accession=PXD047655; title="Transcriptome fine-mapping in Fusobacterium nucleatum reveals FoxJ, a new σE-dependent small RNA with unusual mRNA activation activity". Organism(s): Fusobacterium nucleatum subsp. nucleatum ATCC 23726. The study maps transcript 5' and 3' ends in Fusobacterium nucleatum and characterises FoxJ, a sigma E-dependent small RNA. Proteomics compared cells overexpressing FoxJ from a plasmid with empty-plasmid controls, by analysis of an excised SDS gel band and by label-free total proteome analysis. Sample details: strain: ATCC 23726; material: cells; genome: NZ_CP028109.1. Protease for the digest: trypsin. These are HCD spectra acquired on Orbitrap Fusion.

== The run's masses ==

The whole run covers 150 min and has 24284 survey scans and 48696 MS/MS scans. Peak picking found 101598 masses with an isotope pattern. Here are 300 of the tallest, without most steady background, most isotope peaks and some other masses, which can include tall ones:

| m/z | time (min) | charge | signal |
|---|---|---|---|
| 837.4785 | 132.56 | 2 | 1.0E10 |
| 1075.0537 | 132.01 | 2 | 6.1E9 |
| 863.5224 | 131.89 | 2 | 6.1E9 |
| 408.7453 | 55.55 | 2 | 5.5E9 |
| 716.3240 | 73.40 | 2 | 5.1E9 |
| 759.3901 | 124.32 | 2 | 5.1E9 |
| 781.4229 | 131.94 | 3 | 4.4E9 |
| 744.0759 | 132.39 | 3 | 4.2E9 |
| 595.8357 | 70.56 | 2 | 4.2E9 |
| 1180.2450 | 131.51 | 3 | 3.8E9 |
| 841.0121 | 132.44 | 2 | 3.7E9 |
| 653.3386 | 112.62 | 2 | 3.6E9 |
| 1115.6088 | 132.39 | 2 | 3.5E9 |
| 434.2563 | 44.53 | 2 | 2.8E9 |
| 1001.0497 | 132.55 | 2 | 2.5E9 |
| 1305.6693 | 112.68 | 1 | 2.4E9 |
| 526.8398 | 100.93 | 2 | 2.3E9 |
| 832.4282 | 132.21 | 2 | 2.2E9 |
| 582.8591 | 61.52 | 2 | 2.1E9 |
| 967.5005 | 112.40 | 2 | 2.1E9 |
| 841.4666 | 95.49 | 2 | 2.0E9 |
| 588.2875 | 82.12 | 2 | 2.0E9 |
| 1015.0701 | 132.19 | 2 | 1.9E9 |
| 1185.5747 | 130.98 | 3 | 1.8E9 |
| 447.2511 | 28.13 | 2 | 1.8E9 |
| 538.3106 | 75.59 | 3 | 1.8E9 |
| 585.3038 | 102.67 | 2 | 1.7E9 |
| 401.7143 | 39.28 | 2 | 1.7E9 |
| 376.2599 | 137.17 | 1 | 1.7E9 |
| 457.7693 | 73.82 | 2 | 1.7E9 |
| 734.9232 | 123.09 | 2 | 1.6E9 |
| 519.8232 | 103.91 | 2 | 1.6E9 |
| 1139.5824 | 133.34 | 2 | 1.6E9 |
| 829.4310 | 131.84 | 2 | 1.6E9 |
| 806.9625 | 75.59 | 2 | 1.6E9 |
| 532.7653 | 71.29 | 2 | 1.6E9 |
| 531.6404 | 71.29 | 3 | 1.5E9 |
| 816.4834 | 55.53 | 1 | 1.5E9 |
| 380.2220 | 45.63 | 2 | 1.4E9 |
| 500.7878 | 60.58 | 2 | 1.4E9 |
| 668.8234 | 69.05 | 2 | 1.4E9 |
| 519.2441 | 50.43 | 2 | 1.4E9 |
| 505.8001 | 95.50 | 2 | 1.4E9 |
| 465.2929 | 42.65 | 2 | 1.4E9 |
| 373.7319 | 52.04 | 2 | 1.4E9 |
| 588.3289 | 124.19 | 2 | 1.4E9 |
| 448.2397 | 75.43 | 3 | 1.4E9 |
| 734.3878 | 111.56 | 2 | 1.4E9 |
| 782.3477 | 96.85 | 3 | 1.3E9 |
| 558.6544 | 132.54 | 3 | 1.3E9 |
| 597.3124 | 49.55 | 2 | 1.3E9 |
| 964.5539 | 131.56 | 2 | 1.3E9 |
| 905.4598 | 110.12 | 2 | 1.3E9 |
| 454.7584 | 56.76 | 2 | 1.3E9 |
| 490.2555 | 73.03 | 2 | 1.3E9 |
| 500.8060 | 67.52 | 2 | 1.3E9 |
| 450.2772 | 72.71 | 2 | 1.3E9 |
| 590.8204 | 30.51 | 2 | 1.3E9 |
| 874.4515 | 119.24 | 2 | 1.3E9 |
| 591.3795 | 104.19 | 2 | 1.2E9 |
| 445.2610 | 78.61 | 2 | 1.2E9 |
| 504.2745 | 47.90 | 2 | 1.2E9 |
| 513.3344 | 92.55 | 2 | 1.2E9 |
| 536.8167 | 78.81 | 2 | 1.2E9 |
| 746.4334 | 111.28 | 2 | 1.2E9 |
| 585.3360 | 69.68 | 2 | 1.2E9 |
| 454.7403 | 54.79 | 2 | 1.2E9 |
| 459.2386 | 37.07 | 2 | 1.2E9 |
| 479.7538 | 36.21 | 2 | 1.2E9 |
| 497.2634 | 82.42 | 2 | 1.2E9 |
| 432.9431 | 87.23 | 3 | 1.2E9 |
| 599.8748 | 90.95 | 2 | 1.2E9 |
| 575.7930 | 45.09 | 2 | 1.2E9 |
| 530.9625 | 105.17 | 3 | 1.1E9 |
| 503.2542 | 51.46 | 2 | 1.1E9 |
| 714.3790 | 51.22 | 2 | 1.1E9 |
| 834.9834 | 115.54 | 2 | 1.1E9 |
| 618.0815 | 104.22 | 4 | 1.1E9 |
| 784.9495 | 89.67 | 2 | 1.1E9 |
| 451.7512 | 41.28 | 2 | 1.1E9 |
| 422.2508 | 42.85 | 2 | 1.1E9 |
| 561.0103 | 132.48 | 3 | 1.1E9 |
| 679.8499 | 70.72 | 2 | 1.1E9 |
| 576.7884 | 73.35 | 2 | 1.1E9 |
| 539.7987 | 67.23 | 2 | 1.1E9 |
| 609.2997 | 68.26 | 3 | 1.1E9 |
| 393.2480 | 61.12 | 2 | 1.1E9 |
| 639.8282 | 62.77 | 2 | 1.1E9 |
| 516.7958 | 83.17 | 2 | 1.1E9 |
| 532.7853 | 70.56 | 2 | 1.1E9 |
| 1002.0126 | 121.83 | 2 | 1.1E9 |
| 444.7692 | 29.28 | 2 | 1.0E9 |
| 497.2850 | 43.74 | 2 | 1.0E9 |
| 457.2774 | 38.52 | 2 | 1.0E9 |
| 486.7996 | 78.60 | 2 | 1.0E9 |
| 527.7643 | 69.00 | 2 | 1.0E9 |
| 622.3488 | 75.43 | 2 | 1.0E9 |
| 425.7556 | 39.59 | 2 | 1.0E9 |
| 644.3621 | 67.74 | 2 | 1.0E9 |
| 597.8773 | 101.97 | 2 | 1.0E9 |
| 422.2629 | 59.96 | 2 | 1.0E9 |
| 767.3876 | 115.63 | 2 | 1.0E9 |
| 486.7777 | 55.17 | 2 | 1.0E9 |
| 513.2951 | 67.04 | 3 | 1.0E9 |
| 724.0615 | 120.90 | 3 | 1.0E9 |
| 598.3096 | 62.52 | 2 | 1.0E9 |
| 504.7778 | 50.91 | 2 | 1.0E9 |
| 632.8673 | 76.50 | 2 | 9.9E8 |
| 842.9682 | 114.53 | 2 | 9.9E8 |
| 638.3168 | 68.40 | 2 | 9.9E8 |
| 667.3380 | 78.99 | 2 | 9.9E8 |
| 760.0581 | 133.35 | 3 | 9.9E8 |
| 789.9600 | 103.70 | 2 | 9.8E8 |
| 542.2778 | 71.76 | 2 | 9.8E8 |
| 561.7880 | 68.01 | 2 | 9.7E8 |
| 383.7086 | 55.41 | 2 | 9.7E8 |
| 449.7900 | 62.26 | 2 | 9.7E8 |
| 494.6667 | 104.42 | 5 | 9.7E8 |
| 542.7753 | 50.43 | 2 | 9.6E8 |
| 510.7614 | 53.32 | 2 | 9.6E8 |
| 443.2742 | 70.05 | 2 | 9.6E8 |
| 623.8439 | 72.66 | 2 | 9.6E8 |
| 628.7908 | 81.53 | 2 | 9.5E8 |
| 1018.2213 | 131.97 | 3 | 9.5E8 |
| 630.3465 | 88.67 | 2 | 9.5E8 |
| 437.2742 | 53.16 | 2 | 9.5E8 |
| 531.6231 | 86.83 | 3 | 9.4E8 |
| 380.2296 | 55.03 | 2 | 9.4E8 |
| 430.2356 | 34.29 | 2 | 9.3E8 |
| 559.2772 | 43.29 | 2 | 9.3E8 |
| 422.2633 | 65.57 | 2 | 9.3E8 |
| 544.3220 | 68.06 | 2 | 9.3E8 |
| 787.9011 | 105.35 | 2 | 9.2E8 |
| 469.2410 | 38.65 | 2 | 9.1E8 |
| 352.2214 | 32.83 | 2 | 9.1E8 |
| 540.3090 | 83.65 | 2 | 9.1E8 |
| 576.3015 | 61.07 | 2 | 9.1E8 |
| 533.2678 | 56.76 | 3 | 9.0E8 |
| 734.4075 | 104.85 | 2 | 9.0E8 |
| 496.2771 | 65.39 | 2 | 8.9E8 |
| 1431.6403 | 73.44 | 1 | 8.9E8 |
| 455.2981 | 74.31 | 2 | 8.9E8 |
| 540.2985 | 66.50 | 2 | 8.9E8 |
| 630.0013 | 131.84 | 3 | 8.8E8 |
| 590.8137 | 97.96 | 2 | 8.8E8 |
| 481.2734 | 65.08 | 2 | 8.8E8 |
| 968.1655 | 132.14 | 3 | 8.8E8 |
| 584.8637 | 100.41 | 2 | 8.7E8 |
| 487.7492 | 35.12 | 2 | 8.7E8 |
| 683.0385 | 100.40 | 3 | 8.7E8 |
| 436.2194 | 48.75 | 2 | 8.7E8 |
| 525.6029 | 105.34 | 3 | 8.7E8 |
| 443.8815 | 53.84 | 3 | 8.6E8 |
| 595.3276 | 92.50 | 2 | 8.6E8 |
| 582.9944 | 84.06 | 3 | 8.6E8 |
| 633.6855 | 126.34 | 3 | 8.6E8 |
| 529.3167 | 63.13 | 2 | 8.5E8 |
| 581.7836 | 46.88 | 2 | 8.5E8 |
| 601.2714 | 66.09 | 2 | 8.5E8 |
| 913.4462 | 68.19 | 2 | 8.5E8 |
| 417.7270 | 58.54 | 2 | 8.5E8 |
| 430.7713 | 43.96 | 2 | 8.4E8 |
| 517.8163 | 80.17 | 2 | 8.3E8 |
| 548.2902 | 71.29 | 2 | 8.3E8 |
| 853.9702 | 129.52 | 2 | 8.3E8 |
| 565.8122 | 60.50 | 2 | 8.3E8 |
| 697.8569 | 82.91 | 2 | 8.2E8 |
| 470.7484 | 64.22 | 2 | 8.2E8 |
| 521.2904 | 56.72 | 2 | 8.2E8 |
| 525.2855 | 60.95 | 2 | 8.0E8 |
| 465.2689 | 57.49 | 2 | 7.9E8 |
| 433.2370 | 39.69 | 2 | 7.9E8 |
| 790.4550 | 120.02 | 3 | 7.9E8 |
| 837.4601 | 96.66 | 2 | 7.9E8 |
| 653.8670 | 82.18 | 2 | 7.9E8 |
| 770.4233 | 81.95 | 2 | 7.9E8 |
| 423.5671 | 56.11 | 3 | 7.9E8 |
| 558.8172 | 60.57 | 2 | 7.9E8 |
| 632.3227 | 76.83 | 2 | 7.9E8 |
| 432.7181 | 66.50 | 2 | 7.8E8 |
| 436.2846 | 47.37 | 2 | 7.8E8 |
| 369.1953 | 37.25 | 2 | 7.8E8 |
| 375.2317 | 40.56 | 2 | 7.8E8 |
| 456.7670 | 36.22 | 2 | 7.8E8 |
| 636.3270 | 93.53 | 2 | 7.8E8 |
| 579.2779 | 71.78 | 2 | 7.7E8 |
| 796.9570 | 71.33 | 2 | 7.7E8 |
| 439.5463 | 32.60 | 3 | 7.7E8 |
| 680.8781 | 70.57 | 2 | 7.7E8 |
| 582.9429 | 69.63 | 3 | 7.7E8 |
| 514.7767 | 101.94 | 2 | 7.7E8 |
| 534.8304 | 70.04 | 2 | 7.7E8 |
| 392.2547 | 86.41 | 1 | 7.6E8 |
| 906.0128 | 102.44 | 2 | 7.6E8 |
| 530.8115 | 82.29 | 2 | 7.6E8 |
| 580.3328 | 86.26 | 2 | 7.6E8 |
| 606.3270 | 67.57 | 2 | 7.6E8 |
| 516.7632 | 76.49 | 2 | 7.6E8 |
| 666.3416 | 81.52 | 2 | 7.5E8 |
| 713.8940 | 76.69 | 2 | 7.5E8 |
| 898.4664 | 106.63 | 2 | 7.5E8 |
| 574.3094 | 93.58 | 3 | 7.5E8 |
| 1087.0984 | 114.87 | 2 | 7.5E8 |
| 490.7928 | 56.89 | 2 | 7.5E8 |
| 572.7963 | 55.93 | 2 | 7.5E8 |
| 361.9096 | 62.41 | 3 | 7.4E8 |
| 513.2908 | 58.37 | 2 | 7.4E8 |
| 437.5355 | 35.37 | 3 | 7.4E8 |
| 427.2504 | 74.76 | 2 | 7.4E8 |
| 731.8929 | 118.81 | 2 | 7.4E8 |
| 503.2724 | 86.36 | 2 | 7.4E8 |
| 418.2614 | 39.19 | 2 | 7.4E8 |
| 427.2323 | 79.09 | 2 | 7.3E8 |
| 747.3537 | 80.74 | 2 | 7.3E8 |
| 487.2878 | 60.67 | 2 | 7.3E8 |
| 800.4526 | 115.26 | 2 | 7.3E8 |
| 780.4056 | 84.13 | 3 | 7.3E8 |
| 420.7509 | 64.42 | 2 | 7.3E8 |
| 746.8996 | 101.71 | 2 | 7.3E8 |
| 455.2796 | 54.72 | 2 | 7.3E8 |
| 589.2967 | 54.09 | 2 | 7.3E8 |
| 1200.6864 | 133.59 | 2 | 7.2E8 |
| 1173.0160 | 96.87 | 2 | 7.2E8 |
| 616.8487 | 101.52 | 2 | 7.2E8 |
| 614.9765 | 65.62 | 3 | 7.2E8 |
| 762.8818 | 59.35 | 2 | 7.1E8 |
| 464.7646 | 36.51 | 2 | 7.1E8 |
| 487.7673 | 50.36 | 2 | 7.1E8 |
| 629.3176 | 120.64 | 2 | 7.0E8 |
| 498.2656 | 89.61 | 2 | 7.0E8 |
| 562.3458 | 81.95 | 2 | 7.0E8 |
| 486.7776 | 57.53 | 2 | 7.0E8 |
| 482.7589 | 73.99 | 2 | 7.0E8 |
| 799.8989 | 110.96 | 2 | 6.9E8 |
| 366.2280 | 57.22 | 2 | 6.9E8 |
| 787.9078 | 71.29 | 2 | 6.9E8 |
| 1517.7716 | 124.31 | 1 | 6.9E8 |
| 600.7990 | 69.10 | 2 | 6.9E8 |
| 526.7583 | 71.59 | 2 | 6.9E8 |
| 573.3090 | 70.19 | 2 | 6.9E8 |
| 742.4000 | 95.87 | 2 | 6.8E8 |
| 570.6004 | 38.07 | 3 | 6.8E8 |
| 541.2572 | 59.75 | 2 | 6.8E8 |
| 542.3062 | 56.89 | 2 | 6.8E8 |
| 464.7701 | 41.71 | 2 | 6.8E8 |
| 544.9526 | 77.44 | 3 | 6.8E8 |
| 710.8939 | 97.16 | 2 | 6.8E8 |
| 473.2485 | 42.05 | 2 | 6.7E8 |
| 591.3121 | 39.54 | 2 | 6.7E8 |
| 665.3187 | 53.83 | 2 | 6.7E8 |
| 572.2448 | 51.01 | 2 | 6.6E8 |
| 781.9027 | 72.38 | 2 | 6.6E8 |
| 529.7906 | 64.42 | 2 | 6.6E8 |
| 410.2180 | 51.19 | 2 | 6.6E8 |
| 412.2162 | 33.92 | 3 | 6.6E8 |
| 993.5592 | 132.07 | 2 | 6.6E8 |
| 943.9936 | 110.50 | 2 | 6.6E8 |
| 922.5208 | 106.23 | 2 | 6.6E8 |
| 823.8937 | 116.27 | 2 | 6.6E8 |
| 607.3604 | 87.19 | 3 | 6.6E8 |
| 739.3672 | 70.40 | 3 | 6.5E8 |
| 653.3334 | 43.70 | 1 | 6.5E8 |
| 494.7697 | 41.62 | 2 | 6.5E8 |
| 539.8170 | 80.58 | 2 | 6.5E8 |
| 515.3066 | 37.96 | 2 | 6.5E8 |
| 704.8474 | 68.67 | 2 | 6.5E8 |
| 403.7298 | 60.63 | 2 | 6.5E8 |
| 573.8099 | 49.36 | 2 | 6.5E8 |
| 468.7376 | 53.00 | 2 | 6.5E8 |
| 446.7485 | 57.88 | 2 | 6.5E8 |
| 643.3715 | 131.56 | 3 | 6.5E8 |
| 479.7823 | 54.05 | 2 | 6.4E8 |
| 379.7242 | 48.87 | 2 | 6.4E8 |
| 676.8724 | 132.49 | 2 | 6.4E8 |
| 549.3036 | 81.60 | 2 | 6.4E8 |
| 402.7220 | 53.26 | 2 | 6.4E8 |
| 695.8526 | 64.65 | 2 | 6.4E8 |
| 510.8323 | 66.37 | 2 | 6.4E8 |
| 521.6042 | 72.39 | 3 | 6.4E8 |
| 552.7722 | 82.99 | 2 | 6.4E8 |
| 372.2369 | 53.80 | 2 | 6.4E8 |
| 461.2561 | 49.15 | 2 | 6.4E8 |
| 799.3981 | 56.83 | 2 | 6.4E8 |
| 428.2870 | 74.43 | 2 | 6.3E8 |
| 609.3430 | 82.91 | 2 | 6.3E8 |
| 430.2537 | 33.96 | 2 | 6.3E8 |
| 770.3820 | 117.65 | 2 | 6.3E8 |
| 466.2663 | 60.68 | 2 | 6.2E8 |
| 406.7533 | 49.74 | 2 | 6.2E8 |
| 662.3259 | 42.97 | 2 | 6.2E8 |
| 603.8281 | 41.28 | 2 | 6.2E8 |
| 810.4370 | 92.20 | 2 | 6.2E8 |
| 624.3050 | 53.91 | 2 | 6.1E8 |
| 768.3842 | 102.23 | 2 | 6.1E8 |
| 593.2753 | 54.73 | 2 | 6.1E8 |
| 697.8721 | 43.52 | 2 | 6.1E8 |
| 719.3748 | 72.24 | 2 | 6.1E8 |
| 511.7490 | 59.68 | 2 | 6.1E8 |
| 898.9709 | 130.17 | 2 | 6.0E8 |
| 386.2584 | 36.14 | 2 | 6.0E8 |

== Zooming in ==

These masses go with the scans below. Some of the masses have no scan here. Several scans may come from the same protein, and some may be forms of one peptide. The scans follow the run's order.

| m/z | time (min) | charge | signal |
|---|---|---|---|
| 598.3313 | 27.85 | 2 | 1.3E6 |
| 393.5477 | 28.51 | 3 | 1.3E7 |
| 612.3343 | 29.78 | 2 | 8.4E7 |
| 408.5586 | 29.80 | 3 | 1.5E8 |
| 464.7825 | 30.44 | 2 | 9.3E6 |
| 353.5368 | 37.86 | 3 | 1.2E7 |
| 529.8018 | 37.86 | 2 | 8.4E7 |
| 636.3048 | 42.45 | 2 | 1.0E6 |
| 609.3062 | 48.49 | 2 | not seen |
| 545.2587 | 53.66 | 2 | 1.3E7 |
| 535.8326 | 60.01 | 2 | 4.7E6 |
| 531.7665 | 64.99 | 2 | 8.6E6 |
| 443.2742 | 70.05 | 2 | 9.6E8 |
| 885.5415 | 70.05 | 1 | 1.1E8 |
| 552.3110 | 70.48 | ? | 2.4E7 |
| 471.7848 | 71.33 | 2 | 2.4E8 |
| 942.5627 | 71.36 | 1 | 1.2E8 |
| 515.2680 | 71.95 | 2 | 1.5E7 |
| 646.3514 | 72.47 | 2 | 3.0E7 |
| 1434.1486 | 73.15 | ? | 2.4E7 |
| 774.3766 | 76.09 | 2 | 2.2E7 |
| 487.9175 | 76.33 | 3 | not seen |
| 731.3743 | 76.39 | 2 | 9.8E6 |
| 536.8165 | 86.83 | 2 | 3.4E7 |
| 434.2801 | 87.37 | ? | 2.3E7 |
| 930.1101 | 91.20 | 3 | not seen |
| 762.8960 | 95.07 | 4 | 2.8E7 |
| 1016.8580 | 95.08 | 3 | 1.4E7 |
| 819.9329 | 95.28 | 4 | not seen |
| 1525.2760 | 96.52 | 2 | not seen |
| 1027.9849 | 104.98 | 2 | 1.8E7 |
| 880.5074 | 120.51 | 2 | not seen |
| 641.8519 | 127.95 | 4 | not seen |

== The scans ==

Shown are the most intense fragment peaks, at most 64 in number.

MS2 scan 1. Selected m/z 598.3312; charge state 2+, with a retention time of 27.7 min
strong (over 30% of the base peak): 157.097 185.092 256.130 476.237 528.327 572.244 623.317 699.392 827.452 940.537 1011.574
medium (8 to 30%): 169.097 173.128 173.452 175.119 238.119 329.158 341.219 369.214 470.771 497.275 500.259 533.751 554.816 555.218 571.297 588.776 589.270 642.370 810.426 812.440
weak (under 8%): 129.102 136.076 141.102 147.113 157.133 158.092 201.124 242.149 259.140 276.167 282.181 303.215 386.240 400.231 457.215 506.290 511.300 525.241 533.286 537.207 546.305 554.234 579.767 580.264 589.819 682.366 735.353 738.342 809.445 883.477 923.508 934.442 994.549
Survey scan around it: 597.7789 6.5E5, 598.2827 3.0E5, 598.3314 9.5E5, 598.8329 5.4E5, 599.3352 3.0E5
Rank 1: unidentified

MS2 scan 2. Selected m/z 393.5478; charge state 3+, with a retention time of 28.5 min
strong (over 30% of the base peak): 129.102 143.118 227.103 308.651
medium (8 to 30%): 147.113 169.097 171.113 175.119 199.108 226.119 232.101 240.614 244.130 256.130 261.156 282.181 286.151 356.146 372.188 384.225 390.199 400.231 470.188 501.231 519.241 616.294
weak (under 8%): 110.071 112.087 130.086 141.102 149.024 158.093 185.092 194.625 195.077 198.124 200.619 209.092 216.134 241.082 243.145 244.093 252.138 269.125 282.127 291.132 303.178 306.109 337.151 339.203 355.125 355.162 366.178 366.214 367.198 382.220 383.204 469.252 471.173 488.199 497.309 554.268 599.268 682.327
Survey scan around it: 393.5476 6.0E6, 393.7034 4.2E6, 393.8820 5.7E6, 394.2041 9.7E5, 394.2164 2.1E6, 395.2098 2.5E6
Rank 1: KSPALQGN[Ammonia-loss]PQR
Conf.: fair, 70%
Other contenders: -
Source protein: Small ribosomal subunit protein uS12 (rpsL, Q8RIL9), if the peptide is right
Identified fragments: imm R-NH3 112.087, y1-NH3 158.093, y1 175.119, b2-H2O 198.124, b2-NH3 199.108, y3++ 200.619, b2 216.134, y4-NH3++ 240.614, internal SPA 256.130, y5-NH3++ 269.125, internal PAL 282.181, y2-NH3 286.151, y2 303.178, b4-H2O 366.214, b4-NH3 367.198, y3-H2O 382.220, y3-NH3 383.204, b4 384.225, y3 400.231, b5 497.309, y5 554.268, y6 682.327

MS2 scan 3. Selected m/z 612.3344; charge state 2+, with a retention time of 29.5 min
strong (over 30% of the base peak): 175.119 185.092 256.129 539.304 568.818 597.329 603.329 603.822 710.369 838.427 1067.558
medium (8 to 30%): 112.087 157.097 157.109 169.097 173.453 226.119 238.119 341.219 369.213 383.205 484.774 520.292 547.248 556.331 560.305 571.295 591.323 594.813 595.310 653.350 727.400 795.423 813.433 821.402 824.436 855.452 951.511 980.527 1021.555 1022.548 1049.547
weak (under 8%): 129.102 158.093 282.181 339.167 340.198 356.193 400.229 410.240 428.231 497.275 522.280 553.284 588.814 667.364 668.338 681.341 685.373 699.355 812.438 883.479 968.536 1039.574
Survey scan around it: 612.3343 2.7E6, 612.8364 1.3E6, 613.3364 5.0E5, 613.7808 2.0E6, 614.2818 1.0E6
Rank 1: SPALQGNPQRR
Conf.: firm, 99%
Other contenders: -
Source protein: Small ribosomal subunit protein uS12 (rpsL, Q8RIL9)
Identified fragments: imm R-NH3 112.087, a2 157.097, y1-H2O 157.109, y1-NH3 158.093, internal PA 169.097, y1 175.119, b2 185.092, internal PQ 226.119, b3-H2O 238.119, b3 256.129, internal PAL 282.181, a4 341.219, b4 369.213, internal PALQ 410.240, y7++ 428.231, y8++ 484.774, b5 497.275, y9++ 520.292, y4-NH3 539.304, y4 556.331, y10-NH3++ 560.305, y10++ 568.818, parent-H2O++ 603.329, parent-NH3++ 603.822, y5-NH3 653.350, b7 668.338, y6-NH3 710.369, y6 727.400, y7-NH3 838.427, y7 855.452, y8-NH3 951.511, y8 968.536, a10 1021.555, y9-NH3 1022.548, y9 1039.574, b10 1049.547

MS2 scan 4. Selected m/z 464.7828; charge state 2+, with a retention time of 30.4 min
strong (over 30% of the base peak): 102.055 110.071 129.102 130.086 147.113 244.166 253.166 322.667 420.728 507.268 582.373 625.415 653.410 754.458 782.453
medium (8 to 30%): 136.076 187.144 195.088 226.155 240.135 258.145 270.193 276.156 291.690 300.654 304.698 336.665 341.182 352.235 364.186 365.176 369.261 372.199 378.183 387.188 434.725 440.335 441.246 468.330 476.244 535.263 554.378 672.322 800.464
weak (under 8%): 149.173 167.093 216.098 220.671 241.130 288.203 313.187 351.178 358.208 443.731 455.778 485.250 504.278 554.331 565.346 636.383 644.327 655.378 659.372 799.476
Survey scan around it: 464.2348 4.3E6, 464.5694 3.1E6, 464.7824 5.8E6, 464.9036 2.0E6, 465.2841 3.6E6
Rank 1: IRVVNAEK
Conf.: firm, 99%
Other contenders: -
Source protein: TolC family protein (HMPREF0397_1344, D5RDQ9)
Identified fragments: imm E 102.055, y1-H2O 129.102, y1-NH3 130.086, y1 147.113, b4-NH3++ 226.155, b2-NH3 253.166, y2-H2O 258.145, b2 270.193, y2 276.156, b5++ 291.690, internal VVN 313.187, b3-NH3 352.235, b3 369.261, a4 440.335, parent-H2O++ 455.778, b4 468.330, a5 554.378, b5-NH3 565.346, b5 582.373, a6 625.415, b6-NH3 636.383, b6 653.410, y6 659.372, a7 754.458, b7 782.453
Likely co-fragmented peptide: TRNYHTLM[Oxidation]NPK (3+), giving y2 244.166, y3 358.208, b3 372.199, b4 535.263, b5 672.322

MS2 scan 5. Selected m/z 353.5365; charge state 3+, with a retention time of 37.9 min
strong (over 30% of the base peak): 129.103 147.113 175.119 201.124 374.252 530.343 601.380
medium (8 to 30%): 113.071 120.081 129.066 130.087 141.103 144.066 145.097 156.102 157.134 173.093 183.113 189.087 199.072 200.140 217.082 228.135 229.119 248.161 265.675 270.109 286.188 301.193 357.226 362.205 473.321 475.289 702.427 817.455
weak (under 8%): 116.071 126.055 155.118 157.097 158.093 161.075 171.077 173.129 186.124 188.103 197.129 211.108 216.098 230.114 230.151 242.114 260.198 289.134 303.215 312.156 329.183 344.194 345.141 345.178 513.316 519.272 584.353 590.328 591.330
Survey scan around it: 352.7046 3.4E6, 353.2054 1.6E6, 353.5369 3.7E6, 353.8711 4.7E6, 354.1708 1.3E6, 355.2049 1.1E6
Rank 1: GALDTAGVAKR
Conf.: firm, 99%
Other contenders: -
Source protein: Small ribosomal subunit protein uS12 (rpsL, Q8RIL9)
Identified fragments: b2 129.066, y1-NH3 158.093, y1 175.119, internal AGV 228.135, internal TAG 230.114, y5++ 265.675, y2-NH3 286.188, y6++ 301.193, y2 303.215, internal TAGV 329.183, internal DTAG 345.141, y3-NH3 357.226, y3 374.252, y4 473.321, y5-NH3 513.316, y5 530.343, y6-NH3 584.353, y6 601.380, y7 702.427, y8 817.455

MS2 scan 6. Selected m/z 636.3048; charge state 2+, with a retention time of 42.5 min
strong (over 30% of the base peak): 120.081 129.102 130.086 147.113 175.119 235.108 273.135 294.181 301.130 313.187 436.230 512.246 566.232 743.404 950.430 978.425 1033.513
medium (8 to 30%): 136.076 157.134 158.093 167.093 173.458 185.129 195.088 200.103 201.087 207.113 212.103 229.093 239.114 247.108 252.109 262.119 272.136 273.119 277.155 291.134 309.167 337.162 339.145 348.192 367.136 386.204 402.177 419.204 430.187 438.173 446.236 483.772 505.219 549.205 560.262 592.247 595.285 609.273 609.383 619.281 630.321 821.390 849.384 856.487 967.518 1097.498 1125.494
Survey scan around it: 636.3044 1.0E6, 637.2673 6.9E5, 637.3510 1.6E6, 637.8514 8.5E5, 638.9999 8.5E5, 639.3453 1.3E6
Rank 1: VGNDRGSYEFK
Conf.: good, 90%
Other contenders: -
Source protein: TolC family protein (HMPREF0397_1344, D5RDQ9)
Identified fragments: imm F 120.081, a2 129.102, y1-NH3 130.086, imm Y 136.076, y1 147.113, y2-NH3 277.155, y2 294.181, y5++ 337.162, a8 821.390, b8 849.384, a9 950.430, b9 978.425, y9-H2O 1097.498, b10 1125.494

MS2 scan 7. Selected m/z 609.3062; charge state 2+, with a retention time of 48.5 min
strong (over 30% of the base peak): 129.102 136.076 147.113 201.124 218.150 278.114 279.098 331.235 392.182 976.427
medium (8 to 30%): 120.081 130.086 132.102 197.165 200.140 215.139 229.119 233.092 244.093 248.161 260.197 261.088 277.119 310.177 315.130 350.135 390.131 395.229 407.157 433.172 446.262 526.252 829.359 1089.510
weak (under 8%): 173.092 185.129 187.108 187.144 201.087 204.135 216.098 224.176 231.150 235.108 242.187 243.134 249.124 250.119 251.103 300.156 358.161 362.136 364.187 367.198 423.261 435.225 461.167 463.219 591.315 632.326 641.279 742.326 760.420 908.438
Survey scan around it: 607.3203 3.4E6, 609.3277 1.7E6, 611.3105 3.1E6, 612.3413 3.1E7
Rank 1: KLFSTDSEYK
Conf.: firm, 99%
Other contenders: -
Source protein: TolC family protein (HMPREF0397_1344, D5RDQ9)
Identified fragments: imm F 120.081, y1-H2O 129.102, y1-NH3 130.086, imm Y 136.076, y1 147.113, b2-H2O 224.176, b2 242.187, y2 310.177, y4 526.252, y5 641.279, y6 742.326, y7 829.359, b8 908.438, y8 976.427, y9 1089.510

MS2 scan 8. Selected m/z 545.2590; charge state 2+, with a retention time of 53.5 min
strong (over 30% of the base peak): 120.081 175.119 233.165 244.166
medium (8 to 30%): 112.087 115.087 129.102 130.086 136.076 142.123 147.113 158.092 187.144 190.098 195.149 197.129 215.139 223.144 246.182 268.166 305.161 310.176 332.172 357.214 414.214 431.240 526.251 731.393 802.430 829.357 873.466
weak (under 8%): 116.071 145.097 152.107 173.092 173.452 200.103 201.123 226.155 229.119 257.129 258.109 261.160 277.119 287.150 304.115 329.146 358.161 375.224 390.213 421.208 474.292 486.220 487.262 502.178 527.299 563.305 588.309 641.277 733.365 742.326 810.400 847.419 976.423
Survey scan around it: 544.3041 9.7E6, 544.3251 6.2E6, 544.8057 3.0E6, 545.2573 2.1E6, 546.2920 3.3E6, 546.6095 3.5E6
Compared with scan 7, the neutral mass is about 128.09 Da lighter. Recurring here: that scan's y1, y2, y4, y5, y6, y7 and y8.
Rank 1: LFSTDSEYK
Conf.: firm, 99%
Other contenders: -
Source protein: TolC family protein (HMPREF0397_1344, D5RDQ9)
Identified fragments: imm F 120.081, y1-H2O 129.102, y1-NH3 130.086, imm Y 136.076, y1 147.113, a2 233.165, b2 261.160, internal STD 304.115, y2 310.176, y3-H2O 421.208, y4 526.251, y5 641.277, y6 742.326, y7 829.357, y8 976.423
Likely co-fragmented peptide: LTAAGAEVEVK (2+), giving b2 215.139, y2 246.182, b4 357.214, y3 375.224, y4 474.292, y7 731.393, y8 802.430, y9 873.466

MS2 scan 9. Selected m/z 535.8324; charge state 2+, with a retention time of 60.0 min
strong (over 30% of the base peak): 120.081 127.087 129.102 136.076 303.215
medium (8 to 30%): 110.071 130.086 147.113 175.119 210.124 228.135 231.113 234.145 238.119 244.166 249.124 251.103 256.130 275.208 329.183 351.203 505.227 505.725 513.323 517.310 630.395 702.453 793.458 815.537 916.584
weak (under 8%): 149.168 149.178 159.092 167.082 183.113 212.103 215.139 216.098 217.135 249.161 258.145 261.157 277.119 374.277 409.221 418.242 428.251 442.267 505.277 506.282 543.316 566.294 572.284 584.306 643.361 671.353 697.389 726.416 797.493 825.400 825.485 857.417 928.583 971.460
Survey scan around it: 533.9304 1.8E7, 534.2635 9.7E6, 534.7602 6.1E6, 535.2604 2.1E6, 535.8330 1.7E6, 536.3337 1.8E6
Rank 1: [Carbamidomethyl]-PTLSQLVKK
Conf.: fair, 80%
Other contenders: -
Source protein: Small ribosomal subunit protein uS12 (rpsL, Q8RIL9), if the peptide is right
Identified fragments: a1 127.087, y1-H2O 129.102, y1-NH3 130.086, y1 147.113, a2 228.135, b2-H2O 238.119, b2 256.130, y2 275.208, internal LSQ 329.183, b3-H2O 351.203, y3 374.277, internal SQLV 428.251, internal LSQL 442.267, b5-H2O 566.294, b5 584.306, b6 697.389, y6 702.453, y7 815.537, y8 916.584

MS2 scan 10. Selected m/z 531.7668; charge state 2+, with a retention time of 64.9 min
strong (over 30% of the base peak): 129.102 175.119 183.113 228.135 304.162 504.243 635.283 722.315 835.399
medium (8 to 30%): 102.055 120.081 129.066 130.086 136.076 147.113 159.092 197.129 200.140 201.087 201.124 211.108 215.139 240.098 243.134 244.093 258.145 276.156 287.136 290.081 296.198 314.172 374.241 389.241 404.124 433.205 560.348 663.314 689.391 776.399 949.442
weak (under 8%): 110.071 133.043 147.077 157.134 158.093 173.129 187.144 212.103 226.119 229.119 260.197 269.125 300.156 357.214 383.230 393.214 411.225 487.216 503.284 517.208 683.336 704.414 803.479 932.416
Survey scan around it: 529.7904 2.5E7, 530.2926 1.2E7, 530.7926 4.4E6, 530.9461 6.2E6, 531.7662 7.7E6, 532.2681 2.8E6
Rank 1: LNLSMAEER
Conf.: firm, 99%
Other contenders: -
Source protein: TolC family protein (HMPREF0397_1344, D5RDQ9)
Identified fragments: imm E 102.055, y1-NH3 158.093, internal LS-CO 173.129, y1 175.119, internal LS-H2O 183.113, a2 200.140, internal AE 201.087, internal LS 201.124, b2-NH3 211.108, b2 228.135, y2-NH3 287.136, y2 304.162, b4-NH3 411.225, y3 433.205, y4-NH3 487.216, y4 504.243, y5 635.283, y6 722.315, y7 835.399, y8-NH3 932.416, y8 949.442

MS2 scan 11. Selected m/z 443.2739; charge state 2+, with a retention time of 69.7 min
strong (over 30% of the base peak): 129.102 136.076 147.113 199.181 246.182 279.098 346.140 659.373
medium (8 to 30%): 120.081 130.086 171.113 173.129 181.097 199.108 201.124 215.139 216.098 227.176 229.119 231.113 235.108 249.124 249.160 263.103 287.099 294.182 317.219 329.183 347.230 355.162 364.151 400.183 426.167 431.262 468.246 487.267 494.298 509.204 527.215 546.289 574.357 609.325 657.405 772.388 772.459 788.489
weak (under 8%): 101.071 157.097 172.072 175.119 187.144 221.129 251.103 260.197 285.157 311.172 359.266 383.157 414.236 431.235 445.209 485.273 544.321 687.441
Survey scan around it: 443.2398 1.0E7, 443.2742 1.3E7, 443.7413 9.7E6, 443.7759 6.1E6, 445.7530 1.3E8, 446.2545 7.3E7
Rank 1: PTLSQLVK
Conf.: good, 95%
Other contenders: -
Source protein: Small ribosomal subunit protein uS12 (rpsL, Q8RIL9)
Identified fragments: imm Q 101.071, y1-H2O 129.102, y1-NH3 130.086, y1 147.113, a2 171.113, b2-H2O 181.097, b2 199.108, y2 246.182, b3-H2O 294.182, y3 359.266, y5 574.357, y6 687.441, y7 788.489
Likely co-fragmented peptide: LLLDNGLK (2+), giving b2 227.176, y2 260.197, y3 317.219, y4 431.262, y5 546.289, y6 659.373, y7 772.459

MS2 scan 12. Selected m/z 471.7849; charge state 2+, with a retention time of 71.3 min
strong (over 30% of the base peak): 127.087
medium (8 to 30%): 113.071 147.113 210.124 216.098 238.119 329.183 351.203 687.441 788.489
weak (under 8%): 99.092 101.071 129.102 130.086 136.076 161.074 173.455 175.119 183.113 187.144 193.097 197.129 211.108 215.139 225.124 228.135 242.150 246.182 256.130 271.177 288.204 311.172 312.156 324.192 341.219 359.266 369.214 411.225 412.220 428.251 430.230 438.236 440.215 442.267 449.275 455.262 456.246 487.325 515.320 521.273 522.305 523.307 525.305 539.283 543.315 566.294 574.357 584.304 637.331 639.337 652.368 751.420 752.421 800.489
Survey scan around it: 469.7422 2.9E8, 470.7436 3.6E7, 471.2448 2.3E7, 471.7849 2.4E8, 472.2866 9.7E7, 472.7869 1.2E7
Compared with scan 11, this peptide measures about 57.02 Da heavier. The peaks in common include that scan's y1, y2, y3, y5, y6 and y7. Moved by the same mass: scan 11's b2 to 256.130.
Rank 1: [Carbamidomethyl]-PTLSQLVK
Conf.: good, 85%
Other contenders: -
Source protein: Small ribosomal subunit protein uS12 (rpsL, Q8RIL9)
Identified fragments: imm Q 101.071, a1 127.087, y1-H2O 129.102, y1-NH3 130.086, y1 147.113, internal TL-CO 187.144, internal TL-H2O 197.129, internal TL 215.139, internal SQ 216.098, a2 228.135, b2-H2O 238.119, internal QL 242.150, y2 246.182, b2 256.130, internal LSQ-H2O 311.172, internal LSQ 329.183, a3 341.219, b3-H2O 351.203, y3 359.266, b3 369.214, a4 428.251, internal TLSQ 430.230, b4-H2O 438.236, internal LSQL 442.267, b4 456.246, y4 487.325, b5-H2O 566.294, y5 574.357, b5 584.304, y6 687.441, y7 788.489

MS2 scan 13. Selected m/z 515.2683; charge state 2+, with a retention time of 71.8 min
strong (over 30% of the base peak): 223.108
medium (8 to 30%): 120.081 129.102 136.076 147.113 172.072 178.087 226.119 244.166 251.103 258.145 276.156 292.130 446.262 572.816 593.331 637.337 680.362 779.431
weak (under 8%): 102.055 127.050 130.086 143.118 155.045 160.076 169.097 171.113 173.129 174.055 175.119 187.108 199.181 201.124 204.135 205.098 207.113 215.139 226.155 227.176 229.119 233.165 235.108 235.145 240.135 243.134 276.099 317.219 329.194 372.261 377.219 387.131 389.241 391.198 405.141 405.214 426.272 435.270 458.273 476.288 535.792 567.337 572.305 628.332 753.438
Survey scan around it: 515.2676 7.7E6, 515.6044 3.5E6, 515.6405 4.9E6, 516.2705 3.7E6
Rank 1: SYVSFGIEK
Conf.: firm, 99%
Other contenders: -
Source protein: TolC family protein (HMPREF0397_1344, D5RDQ9)
Identified fragments: imm E 102.055, imm F 120.081, y1-H2O 129.102, y1-NH3 130.086, imm Y 136.076, internal GI-CO 143.118, y1 147.113, internal VS-H2O 169.097, internal GI 171.113, internal VS 187.108, internal FG 205.098, internal SF-CO 207.113, internal IE-CO 215.139, a2 223.108, internal SF 235.108, internal IE 243.134, b2 251.103, y2-H2O 258.145, y2 276.156, internal SFG 292.130, y3 389.241, internal VSFG 391.198, internal SFGI 405.214, y4 446.262, y5 593.331, y6 680.362, y7 779.431

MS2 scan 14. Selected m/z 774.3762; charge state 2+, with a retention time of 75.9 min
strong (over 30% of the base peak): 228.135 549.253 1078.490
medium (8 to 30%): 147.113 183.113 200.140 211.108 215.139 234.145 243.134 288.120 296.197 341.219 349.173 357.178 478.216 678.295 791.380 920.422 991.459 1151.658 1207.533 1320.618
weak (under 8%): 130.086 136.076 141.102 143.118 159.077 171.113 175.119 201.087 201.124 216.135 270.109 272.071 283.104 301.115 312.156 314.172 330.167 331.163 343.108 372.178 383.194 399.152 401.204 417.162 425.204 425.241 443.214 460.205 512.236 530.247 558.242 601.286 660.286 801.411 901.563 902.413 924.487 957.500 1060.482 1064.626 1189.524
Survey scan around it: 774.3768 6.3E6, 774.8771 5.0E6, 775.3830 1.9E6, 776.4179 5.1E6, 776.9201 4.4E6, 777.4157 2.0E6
Rank 1: INLESAELEAEDSK
Conf.: firm, 99%
Other contenders: -
Source protein: TolC family protein (HMPREF0397_1344, D5RDQ9)
Identified fragments: y1-NH3 130.086, y1 147.113, internal SA 159.077, a2 200.140, internal AE 201.087, b2-NH3 211.108, internal LE-CO 215.139, y2-H2O 216.135, b2 228.135, y2 234.145, internal LE 243.134, internal ESA-H2O 270.109, internal ESA 288.120, internal LES-H2O 312.156, internal AEL 314.172, internal LES 330.167, y3-H2O 331.163, b3 341.219, y3 349.173, internal NLE 357.178, internal ELE 372.178, internal LESA 401.204, internal ESAE 417.162, internal AELE 443.214, y4-H2O 460.205, y4 478.216, y5 549.253, y6-H2O 660.286, y6 678.295, y7 791.380, y8-H2O 902.413, y8 920.422, y9 991.459, y10-H2O 1060.482, y10 1078.490, y11-H2O 1189.524, y11 1207.533, y12 1320.618

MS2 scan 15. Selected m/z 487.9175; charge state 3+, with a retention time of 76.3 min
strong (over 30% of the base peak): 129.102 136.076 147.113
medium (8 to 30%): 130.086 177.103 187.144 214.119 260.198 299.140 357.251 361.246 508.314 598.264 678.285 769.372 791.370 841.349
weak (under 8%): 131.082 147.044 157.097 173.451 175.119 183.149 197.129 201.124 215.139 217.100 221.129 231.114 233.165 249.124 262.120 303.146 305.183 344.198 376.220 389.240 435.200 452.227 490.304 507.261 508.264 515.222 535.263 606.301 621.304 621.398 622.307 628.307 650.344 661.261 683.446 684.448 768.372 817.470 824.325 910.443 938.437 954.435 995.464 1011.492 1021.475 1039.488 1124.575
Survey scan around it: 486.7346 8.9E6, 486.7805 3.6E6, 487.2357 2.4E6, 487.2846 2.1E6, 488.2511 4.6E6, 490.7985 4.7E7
Rank 1: YYRDQDLFTIK
Conf.: firm, 99%
Other contenders: -
Source protein: TolC family protein (HMPREF0397_1344, D5RDQ9)
Identified fragments: y1-H2O 129.102, y1-NH3 130.086, imm Y 136.076, y1 147.113, internal TI-CO 187.144, internal TI-H2O 197.129, internal TI 215.139, internal FT-CO 221.129, internal FT-H2O 231.114, internal FT 249.124, y2 260.198, a2 299.140, y3 361.246, internal YRD 435.200, y4-H2O 490.304, y4 508.314, internal RDQD 515.222, b4 598.264, y5 621.398, b6-NH3 824.325, b6 841.349, b7 954.435
Likely co-fragmented peptide: GFFNMAGTK (2+), giving y3 305.183, y4 376.220, y5 507.261, y6 621.304, y7 768.372

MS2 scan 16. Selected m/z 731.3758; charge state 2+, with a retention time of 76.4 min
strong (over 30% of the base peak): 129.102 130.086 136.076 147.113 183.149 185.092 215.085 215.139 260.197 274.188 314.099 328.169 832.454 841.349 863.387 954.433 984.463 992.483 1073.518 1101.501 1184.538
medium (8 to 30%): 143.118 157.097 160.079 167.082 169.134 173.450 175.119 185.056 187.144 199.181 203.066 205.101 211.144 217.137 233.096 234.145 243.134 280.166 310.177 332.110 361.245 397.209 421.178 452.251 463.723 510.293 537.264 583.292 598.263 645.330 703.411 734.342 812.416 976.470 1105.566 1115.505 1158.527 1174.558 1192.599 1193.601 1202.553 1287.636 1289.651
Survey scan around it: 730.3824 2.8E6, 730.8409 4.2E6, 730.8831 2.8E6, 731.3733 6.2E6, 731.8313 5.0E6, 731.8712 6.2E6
Same neutral mass as scan 15, at another charge and at about the same time. Recurring here: scan 15's b4, b6, b7, y1, y2 and y3.
Rank 1: YYRDQDLFTIK
Conf.: firm, 99%
Other contenders: -
Source protein: TolC family protein (HMPREF0397_1344, D5RDQ9)
Identified fragments: y1-H2O 129.102, y1-NH3 130.086, imm Y 136.076, y1 147.113, y2 260.197, y3 361.245, b6++ 421.178, b4 598.263, b6 841.349, b7 954.433, b8 1101.501, a9 1174.558, b9-H2O 1184.538, b9 1202.553
Likely co-fragmented peptide: MTLMGDGSSALYSK (2+), giving b2 233.096, y2 234.145, y3 397.209, y4 510.293, y8 812.416, y10 984.463, y11 1115.505

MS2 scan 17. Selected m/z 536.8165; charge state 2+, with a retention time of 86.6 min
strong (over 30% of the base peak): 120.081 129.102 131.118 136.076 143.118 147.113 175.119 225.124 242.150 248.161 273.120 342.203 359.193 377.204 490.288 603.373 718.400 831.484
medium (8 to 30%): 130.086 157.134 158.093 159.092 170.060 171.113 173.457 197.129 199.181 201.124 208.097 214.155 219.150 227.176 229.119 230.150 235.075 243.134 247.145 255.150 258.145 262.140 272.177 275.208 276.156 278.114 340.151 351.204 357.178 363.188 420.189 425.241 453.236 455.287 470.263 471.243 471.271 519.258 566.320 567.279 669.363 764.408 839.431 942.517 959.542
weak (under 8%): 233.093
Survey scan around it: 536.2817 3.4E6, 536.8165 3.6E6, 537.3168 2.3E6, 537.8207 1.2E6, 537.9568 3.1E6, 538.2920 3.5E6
Rank 1: IQIDILETK
Conf.: tentative, 50%
Other contenders: LQIDILETK, tentative, 50%
Source protein: TolC family protein (HMPREF0397_1344, D5RDQ9)
Identified fragments, assuming the first: y1-H2O 129.102, y1-NH3 130.086, y1 147.113, internal IL-CO 199.181, internal ID-CO 201.124, a2 214.155, b2-NH3 225.124, internal IL 227.176, internal ID 229.119, y2-H2O 230.150, b2 242.150, internal LE 243.134, y2 248.161, internal IDI 342.203, internal QID 357.178, y3-H2O 359.193, y3 377.204, b4-NH3 453.236, internal IDIL 455.287, b4 470.263, internal DILE 471.243, y8-H2O++ 471.271, y4 490.288, b5-NH3 566.320, y5 603.373, y6 718.400, y7 831.484, y8-NH3 942.517, y8 959.542

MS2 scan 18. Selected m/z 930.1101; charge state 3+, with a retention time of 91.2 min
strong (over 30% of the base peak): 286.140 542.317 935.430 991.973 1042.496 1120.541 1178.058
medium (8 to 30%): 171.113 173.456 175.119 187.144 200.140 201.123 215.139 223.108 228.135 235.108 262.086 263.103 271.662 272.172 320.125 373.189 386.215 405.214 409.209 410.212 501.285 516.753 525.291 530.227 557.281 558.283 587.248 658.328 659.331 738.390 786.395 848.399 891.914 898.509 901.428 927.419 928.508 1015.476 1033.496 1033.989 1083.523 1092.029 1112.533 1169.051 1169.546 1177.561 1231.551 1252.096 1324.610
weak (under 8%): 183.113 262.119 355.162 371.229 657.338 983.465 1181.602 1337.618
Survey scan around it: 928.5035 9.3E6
Rank 1: LGDFNGVTLSSGYNISENNFDNRPR as its M+2 isotope
Conf.: tentative, 60%
Other contenders: LGDFN[Deamidated]GVTLSSGYNISENNFDNRPR as its M+1 isotope, tentative, 40%
Source protein: TolC family protein (HMPREF0397_1344, D5RDQ9)
Identified fragments, assuming the first: b2 171.113, y1 175.119, internal VT-H2O 183.113, internal TL-CO 187.144, internal NI-CO 200.140, internal VT 201.123, internal TL 215.139, internal NI 228.135, internal DF-CO 235.108, internal FN 262.119, internal DF 263.103, y4++ 271.662, y2 272.172, b3 286.140, internal GDF 320.125, internal GVTL 371.229, y8++ 516.753, y4-NH3 525.291, b5-NH3 530.227, y4 542.317, b6-NH3 587.248, y5 657.338, y6-H2O 786.395, y14++ 848.399, y15++ 891.914, y7-NH3 901.428, y16++ 935.430, y17-NH3++ 983.465, y17++ 991.973, y8-NH3 1015.476, y18-H2O++ 1033.496, y18-NH3++ 1033.989, y18++ 1042.496, y19-NH3++ 1083.523, y19++ 1092.029, y20++ 1120.541, y21-NH3++ 1169.051, y21-NH3++ iso1 1169.546, y21++ 1177.561, y21++ iso1 1178.058, y10-NH3 1231.551

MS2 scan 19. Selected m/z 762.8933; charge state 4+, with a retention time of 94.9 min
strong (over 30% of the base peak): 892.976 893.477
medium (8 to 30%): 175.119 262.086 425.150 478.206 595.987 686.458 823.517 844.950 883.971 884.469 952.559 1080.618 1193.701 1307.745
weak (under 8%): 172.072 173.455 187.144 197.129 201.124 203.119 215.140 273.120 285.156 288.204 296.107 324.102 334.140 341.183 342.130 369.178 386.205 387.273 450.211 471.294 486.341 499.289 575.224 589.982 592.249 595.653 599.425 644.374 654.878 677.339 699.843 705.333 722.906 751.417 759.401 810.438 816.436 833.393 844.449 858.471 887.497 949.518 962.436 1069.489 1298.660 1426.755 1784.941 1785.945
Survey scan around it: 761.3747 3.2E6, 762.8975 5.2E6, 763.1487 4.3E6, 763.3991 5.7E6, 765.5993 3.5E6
Rank 1: LTNGIEVTC[Carbamidomethyl]YIPGEGHNLQEHSIVLVR
Conf.: firm, 99%
Other contenders: -
Source protein: Small ribosomal subunit protein uS12 (rpsL, Q8RIL9)
Identified fragments: internal NG 172.072, y1 175.119, a2 187.144, b2-H2O 197.129, internal VT 201.124, b2 215.140, internal TC[Carbamidomethyl] 262.086, internal TNG 273.120, internal NGI 285.156, internal C[Carbamidomethyl]Y-CO 296.107, internal C[Carbamidomethyl]Y 324.102, b4-NH3 369.178, b4 386.205, y3 387.273, internal TC[Carbamidomethyl]Y 425.150, a5 471.294, internal PGEGH 478.206, y4 486.341, b5 499.289, internal PGEGHN 592.249, y16+++ 595.653, y16+++ iso1 595.987, y5 599.425, y6 686.458, y12++ 722.906, y13++ 751.417, b8-H2O 810.438, y7 823.517, y15++ 844.449, y15++ iso1 844.950, y16-H2O++ 883.971, y16-NH3++ 884.469, y16++ 892.976, y16++ iso1 893.477, y17++ 949.518, y8 952.559, y9 1080.618, y10 1193.701, y11 1307.745, y16 1784.941, y16 iso1 1785.945

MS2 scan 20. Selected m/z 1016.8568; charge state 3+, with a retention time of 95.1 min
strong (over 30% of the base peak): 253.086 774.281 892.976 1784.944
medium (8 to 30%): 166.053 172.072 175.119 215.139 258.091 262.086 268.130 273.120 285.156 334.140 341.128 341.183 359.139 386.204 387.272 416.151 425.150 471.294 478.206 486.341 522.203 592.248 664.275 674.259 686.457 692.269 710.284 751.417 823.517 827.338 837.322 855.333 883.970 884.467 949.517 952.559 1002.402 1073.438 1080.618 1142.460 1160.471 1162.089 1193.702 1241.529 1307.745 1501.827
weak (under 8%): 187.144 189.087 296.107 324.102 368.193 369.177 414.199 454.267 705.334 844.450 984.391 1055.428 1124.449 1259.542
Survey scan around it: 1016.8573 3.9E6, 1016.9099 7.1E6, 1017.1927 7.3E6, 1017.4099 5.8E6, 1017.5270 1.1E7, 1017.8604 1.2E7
The same neutral mass as scan 19, at another charge and at about the same time. Shared peaks include that scan's y9, y10, y11, y13++, y15++, y16, y16++ and y17++.
Rank 1: LTNGIEVTC[Carbamidomethyl]YIPGEGHNLQEHSIVLVR
Conf.: firm, 99%
Other contenders: -
Source protein: Small ribosomal subunit protein uS12 (rpsL, Q8RIL9)
Identified fragments: internal NG 172.072, y1 175.119, a2 187.144, b2 215.139, internal TC[Carbamidomethyl] 262.086, internal TNG 273.120, internal NGI 285.156, internal C[Carbamidomethyl]Y-CO 296.107, internal C[Carbamidomethyl]Y 324.102, b4-H2O 368.193, b4-NH3 369.177, b4 386.204, y3 387.272, internal NGIE 414.199, internal TC[Carbamidomethyl]Y 425.150, internal PGEGH 478.206, y4 486.341, internal PGEGHN 592.248, y6 686.457, y13++ 751.417, y7 823.517, y15++ 844.450, y16-H2O++ 883.970, y16-NH3++ 884.467, y16++ 892.976, y17++ 949.517, y8 952.559, y9 1080.618, y10 1193.702, y11 1307.745, y13 1501.827, y16 1784.944

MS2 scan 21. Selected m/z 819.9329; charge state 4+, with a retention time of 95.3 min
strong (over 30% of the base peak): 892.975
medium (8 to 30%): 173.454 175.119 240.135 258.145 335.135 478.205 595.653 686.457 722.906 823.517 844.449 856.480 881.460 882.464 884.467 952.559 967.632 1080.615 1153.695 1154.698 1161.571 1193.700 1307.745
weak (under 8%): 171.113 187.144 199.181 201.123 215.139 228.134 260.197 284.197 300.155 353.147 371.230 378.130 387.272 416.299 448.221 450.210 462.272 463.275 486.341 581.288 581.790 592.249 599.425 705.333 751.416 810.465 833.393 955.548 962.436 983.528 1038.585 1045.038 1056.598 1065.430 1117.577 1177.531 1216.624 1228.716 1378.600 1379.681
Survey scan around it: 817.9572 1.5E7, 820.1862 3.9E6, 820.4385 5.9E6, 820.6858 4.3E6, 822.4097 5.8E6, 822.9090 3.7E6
Against scan 20, the neutral mass is about 228.15 Da heavier. Recurring here: that scan's y7, y8, y9, y10, y11, y13++, y15++ and y16++.
Rank 1: VKLTN[Deamidated]GIEVTC[Carbamidomethyl]YIPGEGHNLQEHSIVLVR
Conf.: good, 90%
Other contenders: -
Source protein: Small ribosomal subunit protein uS12 (rpsL, Q8RIL9)
Identified fragments: internal GI 171.113, y1 175.119, internal LT-CO 187.144, internal VT 201.123, internal LT 215.139, internal NL 228.134, internal GIE 300.155, y3 387.272, internal PGEGH 478.205, y4 486.341, internal PGEGHN 592.249, y16+++ 595.653, y5 599.425, y6 686.457, y12++ 722.906, y13++ 751.416, y7 823.517, y15++ 844.449, b8 856.480, y16-NH3++ 884.467, y16++ 892.975, y8 952.559, b9 955.548, b10-H2O 1038.585, b10 1056.598, y9 1080.615, y10 1193.700, b11 1216.624, y11 1307.745, b12 1379.681

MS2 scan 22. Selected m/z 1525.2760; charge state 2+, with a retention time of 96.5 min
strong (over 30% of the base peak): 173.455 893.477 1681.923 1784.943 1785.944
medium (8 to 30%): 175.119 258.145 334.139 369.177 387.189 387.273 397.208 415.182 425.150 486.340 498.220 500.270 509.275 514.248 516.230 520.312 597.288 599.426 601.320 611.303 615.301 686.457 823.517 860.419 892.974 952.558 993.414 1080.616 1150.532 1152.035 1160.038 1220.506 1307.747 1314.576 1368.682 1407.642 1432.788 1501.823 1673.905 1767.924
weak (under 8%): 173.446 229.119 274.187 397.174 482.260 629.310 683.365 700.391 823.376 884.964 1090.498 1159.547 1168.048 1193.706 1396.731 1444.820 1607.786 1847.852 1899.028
Relative to scan 20, the neutral mass is about 0.99 Da heavier. Recurring here: scan 20's y7, y8, y9, y10, y11, y13, y16 and y16++. Shifted by that mass: that scan's b4 to 387.189.
Rank 1: LTN[Deamidated]GIEVTC[Carbamidomethyl]YIPGEGHNLQEHSIVLVR
Conf.: good, 90%
Other contenders: -
Source protein: Small ribosomal subunit protein uS12 (rpsL, Q8RIL9)
Identified fragments: y1 175.119, y2 274.187, b4-H2O 369.177, b4 387.189, y3 387.273, internal IPGE 397.208, internal N[Deamidated]GIE 415.182, internal TC[Carbamidomethyl]Y 425.150, b5-H2O 482.260, y4 486.340, b5 500.270, y5 599.426, a6 601.320, b6-H2O 611.303, b6 629.310, y6 686.457, y7 823.517, y16++ 892.974, y16++ iso1 893.477, y8 952.558, y9 1080.616, y10 1193.706, y11 1307.747, y12 1444.820, y13 1501.823, y16-NH3 1767.924, y16 1784.943, y16 iso1 1785.944

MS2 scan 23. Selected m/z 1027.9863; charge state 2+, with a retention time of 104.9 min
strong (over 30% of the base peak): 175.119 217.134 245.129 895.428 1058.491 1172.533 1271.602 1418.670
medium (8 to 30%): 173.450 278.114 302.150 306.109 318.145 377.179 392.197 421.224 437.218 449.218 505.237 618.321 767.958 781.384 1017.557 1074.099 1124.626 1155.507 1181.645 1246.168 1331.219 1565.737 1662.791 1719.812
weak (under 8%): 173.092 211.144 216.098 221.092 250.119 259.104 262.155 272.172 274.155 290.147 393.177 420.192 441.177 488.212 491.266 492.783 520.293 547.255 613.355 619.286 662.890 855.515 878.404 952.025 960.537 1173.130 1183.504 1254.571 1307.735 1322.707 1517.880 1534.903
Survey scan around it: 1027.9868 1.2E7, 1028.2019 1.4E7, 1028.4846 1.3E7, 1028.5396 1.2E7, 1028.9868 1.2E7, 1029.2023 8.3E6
Rank 1: ATYGPFFVNYNYIQSDR
Conf.: firm, 99%
Other contenders: -
Source protein: TolC family protein (HMPREF0397_1344, D5RDQ9)
Identified fragments: b2 173.092, y1 175.119, internal QS 216.098, internal PF-CO 217.134, internal YG 221.092, internal PF 245.129, internal NY-CO 250.119, internal NY 278.114, y2 290.147, internal GPF 302.150, b3-H2O 318.145, y3 377.179, internal PFF 392.197, b4 393.177, internal YNY 441.177, internal GPFF 449.218, y4-NH3 488.212, internal PFFV 491.266, y4 505.237, y5 618.321, b6-H2O 619.286, y6 781.384, y7-NH3 878.404, y7 895.428, y8 1058.491, y9-NH3 1155.507, y9 1172.533, y10-NH3 1254.571, y10 1271.602, y11 1418.670, y12 1565.737, y13 1662.791, y14 1719.812

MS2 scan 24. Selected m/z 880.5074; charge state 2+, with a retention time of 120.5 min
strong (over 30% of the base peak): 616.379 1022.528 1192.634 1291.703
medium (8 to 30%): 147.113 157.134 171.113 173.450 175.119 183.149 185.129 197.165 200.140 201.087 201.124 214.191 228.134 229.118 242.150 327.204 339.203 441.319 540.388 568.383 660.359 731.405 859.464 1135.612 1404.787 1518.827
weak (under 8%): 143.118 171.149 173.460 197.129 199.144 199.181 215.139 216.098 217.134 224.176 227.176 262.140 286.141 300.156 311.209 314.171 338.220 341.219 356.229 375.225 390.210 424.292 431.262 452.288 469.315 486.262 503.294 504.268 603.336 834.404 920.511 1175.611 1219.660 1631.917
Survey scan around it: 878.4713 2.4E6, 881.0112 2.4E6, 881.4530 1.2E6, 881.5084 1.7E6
Rank 1: KINLVGLYQDILNTR
Conf.: firm, 99%
Other contenders: -
Source protein: TolC family protein (HMPREF0397_1344, D5RDQ9)
Identified fragments: internal GL-CO 143.118, internal GL 171.113, y1 175.119, internal IL-CO 199.181, internal IN-CO 200.140, internal DI-CO 201.124, a2 214.191, internal NT 216.098, b2-H2O 224.176, internal IL 227.176, internal IN 228.134, internal DI 229.118, internal NLV 327.204, b3-H2O 338.220, b3-NH3 339.203, internal INL 341.219, b3 356.229, y3 390.210, a4 441.319, b4-NH3 452.288, b4 469.315, y4 503.294, a5 540.388, b5 568.383, y5 616.379, y6 731.405, y7 859.464, y8 1022.528, y9 1135.612, y10-NH3 1175.611, y10 1192.634, y11 1291.703, y12 1404.787, y13 1518.827, y14 1631.917

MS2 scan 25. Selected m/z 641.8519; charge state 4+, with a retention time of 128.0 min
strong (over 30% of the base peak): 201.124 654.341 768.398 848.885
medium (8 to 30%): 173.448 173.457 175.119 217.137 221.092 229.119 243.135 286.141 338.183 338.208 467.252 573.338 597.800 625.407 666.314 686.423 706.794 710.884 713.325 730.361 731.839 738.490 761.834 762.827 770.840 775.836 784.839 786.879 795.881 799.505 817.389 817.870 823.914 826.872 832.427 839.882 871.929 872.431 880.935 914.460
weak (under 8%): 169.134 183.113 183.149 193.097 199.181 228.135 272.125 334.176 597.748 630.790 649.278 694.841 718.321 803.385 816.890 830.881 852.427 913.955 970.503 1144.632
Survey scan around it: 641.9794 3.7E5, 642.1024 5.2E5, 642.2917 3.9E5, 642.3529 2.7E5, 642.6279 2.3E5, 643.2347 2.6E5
Rank 1: KINLVGLYQDILNTRNELEYR
Conf.: good, 90%
Other contenders: -
Source protein: TolC family protein (HMPREF0397_1344, D5RDQ9)
Identified fragments: y1 175.119, internal GLY 334.176, y2 338.183, y9++ 597.800, b6 625.407, y10++ 654.341, y11++ 710.884, b7 738.490, y12++ 768.398, y13-NH3++ 823.914, y13++ 832.427, y14++ 913.955, y14++ iso1 914.460, y15++ 970.503, b10 1144.632

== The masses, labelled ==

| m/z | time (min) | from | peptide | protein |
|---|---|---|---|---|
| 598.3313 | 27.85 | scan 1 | unassigned | - |
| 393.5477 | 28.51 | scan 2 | KSPALQGN[Ammonia-loss]PQR (uncertain) | rpsL, if the peptide is right |
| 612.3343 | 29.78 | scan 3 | SPALQGNPQRR | rpsL |
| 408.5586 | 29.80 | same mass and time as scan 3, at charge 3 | SPALQGNPQRR | rpsL |
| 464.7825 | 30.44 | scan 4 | IRVVNAEK | TolC family protein (D5RDQ9) |
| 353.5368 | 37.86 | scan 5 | GALDTAGVAKR | rpsL |
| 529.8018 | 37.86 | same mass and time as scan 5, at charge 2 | GALDTAGVAKR | rpsL |
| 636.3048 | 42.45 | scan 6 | VGNDRGSYEFK | TolC family protein (D5RDQ9) |
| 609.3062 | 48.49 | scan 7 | KLFSTDSEYK | TolC family protein (D5RDQ9) |
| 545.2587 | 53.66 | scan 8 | LFSTDSEYK | TolC family protein (D5RDQ9) |
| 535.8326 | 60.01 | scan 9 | [Carbamidomethyl]-PTLSQLVKK (uncertain) | rpsL, if the peptide is right |
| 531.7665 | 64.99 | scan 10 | LNLSMAEER | TolC family protein (D5RDQ9) |
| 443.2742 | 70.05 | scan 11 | PTLSQLVK | rpsL |
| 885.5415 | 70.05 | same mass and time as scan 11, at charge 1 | PTLSQLVK | rpsL |
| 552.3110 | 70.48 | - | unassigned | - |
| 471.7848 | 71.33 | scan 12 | [Carbamidomethyl]-PTLSQLVK | rpsL |
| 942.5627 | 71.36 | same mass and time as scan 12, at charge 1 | [Carbamidomethyl]-PTLSQLVK | rpsL |
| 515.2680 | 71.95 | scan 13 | SYVSFGIEK | TolC family protein (D5RDQ9) |
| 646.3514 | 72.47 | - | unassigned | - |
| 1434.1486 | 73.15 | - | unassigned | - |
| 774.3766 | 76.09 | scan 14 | INLESAELEAEDSK | TolC family protein (D5RDQ9) |
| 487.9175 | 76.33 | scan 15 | YYRDQDLFTIK | TolC family protein (D5RDQ9) |
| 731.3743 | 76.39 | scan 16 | YYRDQDLFTIK | TolC family protein (D5RDQ9) |
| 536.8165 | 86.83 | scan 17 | IQIDILETK (I or L uncertain) | TolC family protein (D5RDQ9) |
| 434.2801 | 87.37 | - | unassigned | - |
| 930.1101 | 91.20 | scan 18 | LGDFNGVTLSSGYNISENNFDNRPR as its M+2 isotope (uncertain) | TolC family protein (D5RDQ9) |
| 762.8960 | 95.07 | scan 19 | LTNGIEVTC[Carbamidomethyl]YIPGEGHNLQEHSIVLVR | rpsL |
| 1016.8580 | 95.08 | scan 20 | LTNGIEVTC[Carbamidomethyl]YIPGEGHNLQEHSIVLVR | rpsL |
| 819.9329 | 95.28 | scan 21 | VKLTN[Deamidated]GIEVTC[Carbamidomethyl]YIPGEGHNLQEHSIVLVR | rpsL |
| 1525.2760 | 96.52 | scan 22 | LTN[Deamidated]GIEVTC[Carbamidomethyl]YIPGEGHNLQEHSIVLVR | rpsL |
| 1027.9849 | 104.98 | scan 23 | ATYGPFFVNYNYIQSDR | TolC family protein (D5RDQ9) |
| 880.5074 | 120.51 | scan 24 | KINLVGLYQDILNTR | TolC family protein (D5RDQ9) |
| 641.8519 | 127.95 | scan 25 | KINLVGLYQDILNTRNELEYR | TolC family protein (D5RDQ9) |

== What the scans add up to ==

- Scans 3, 5, 11, 12, 19, 20, 21 and 22: 5 peptides of Small ribosomal subunit protein uS12 (rpsL, Q8RIL9). These scans cover residues 2-9, 21-31, 55-83 and 100-110 of its 122 residues. Scans 2 and 9 may belong here too.
- Scans 4, 6, 7, 8, 10, 13, 14, 15, 16, 17, 18, 23, 24 and 25: 13 peptides of TolC family protein (HMPREF0397_1344, D5RDQ9). These scans cover residues 37-47, 65-89, 99-124, 160-180, 206-228, 276-284, 313-323, 327-336 and 353-360 of its 437 residues.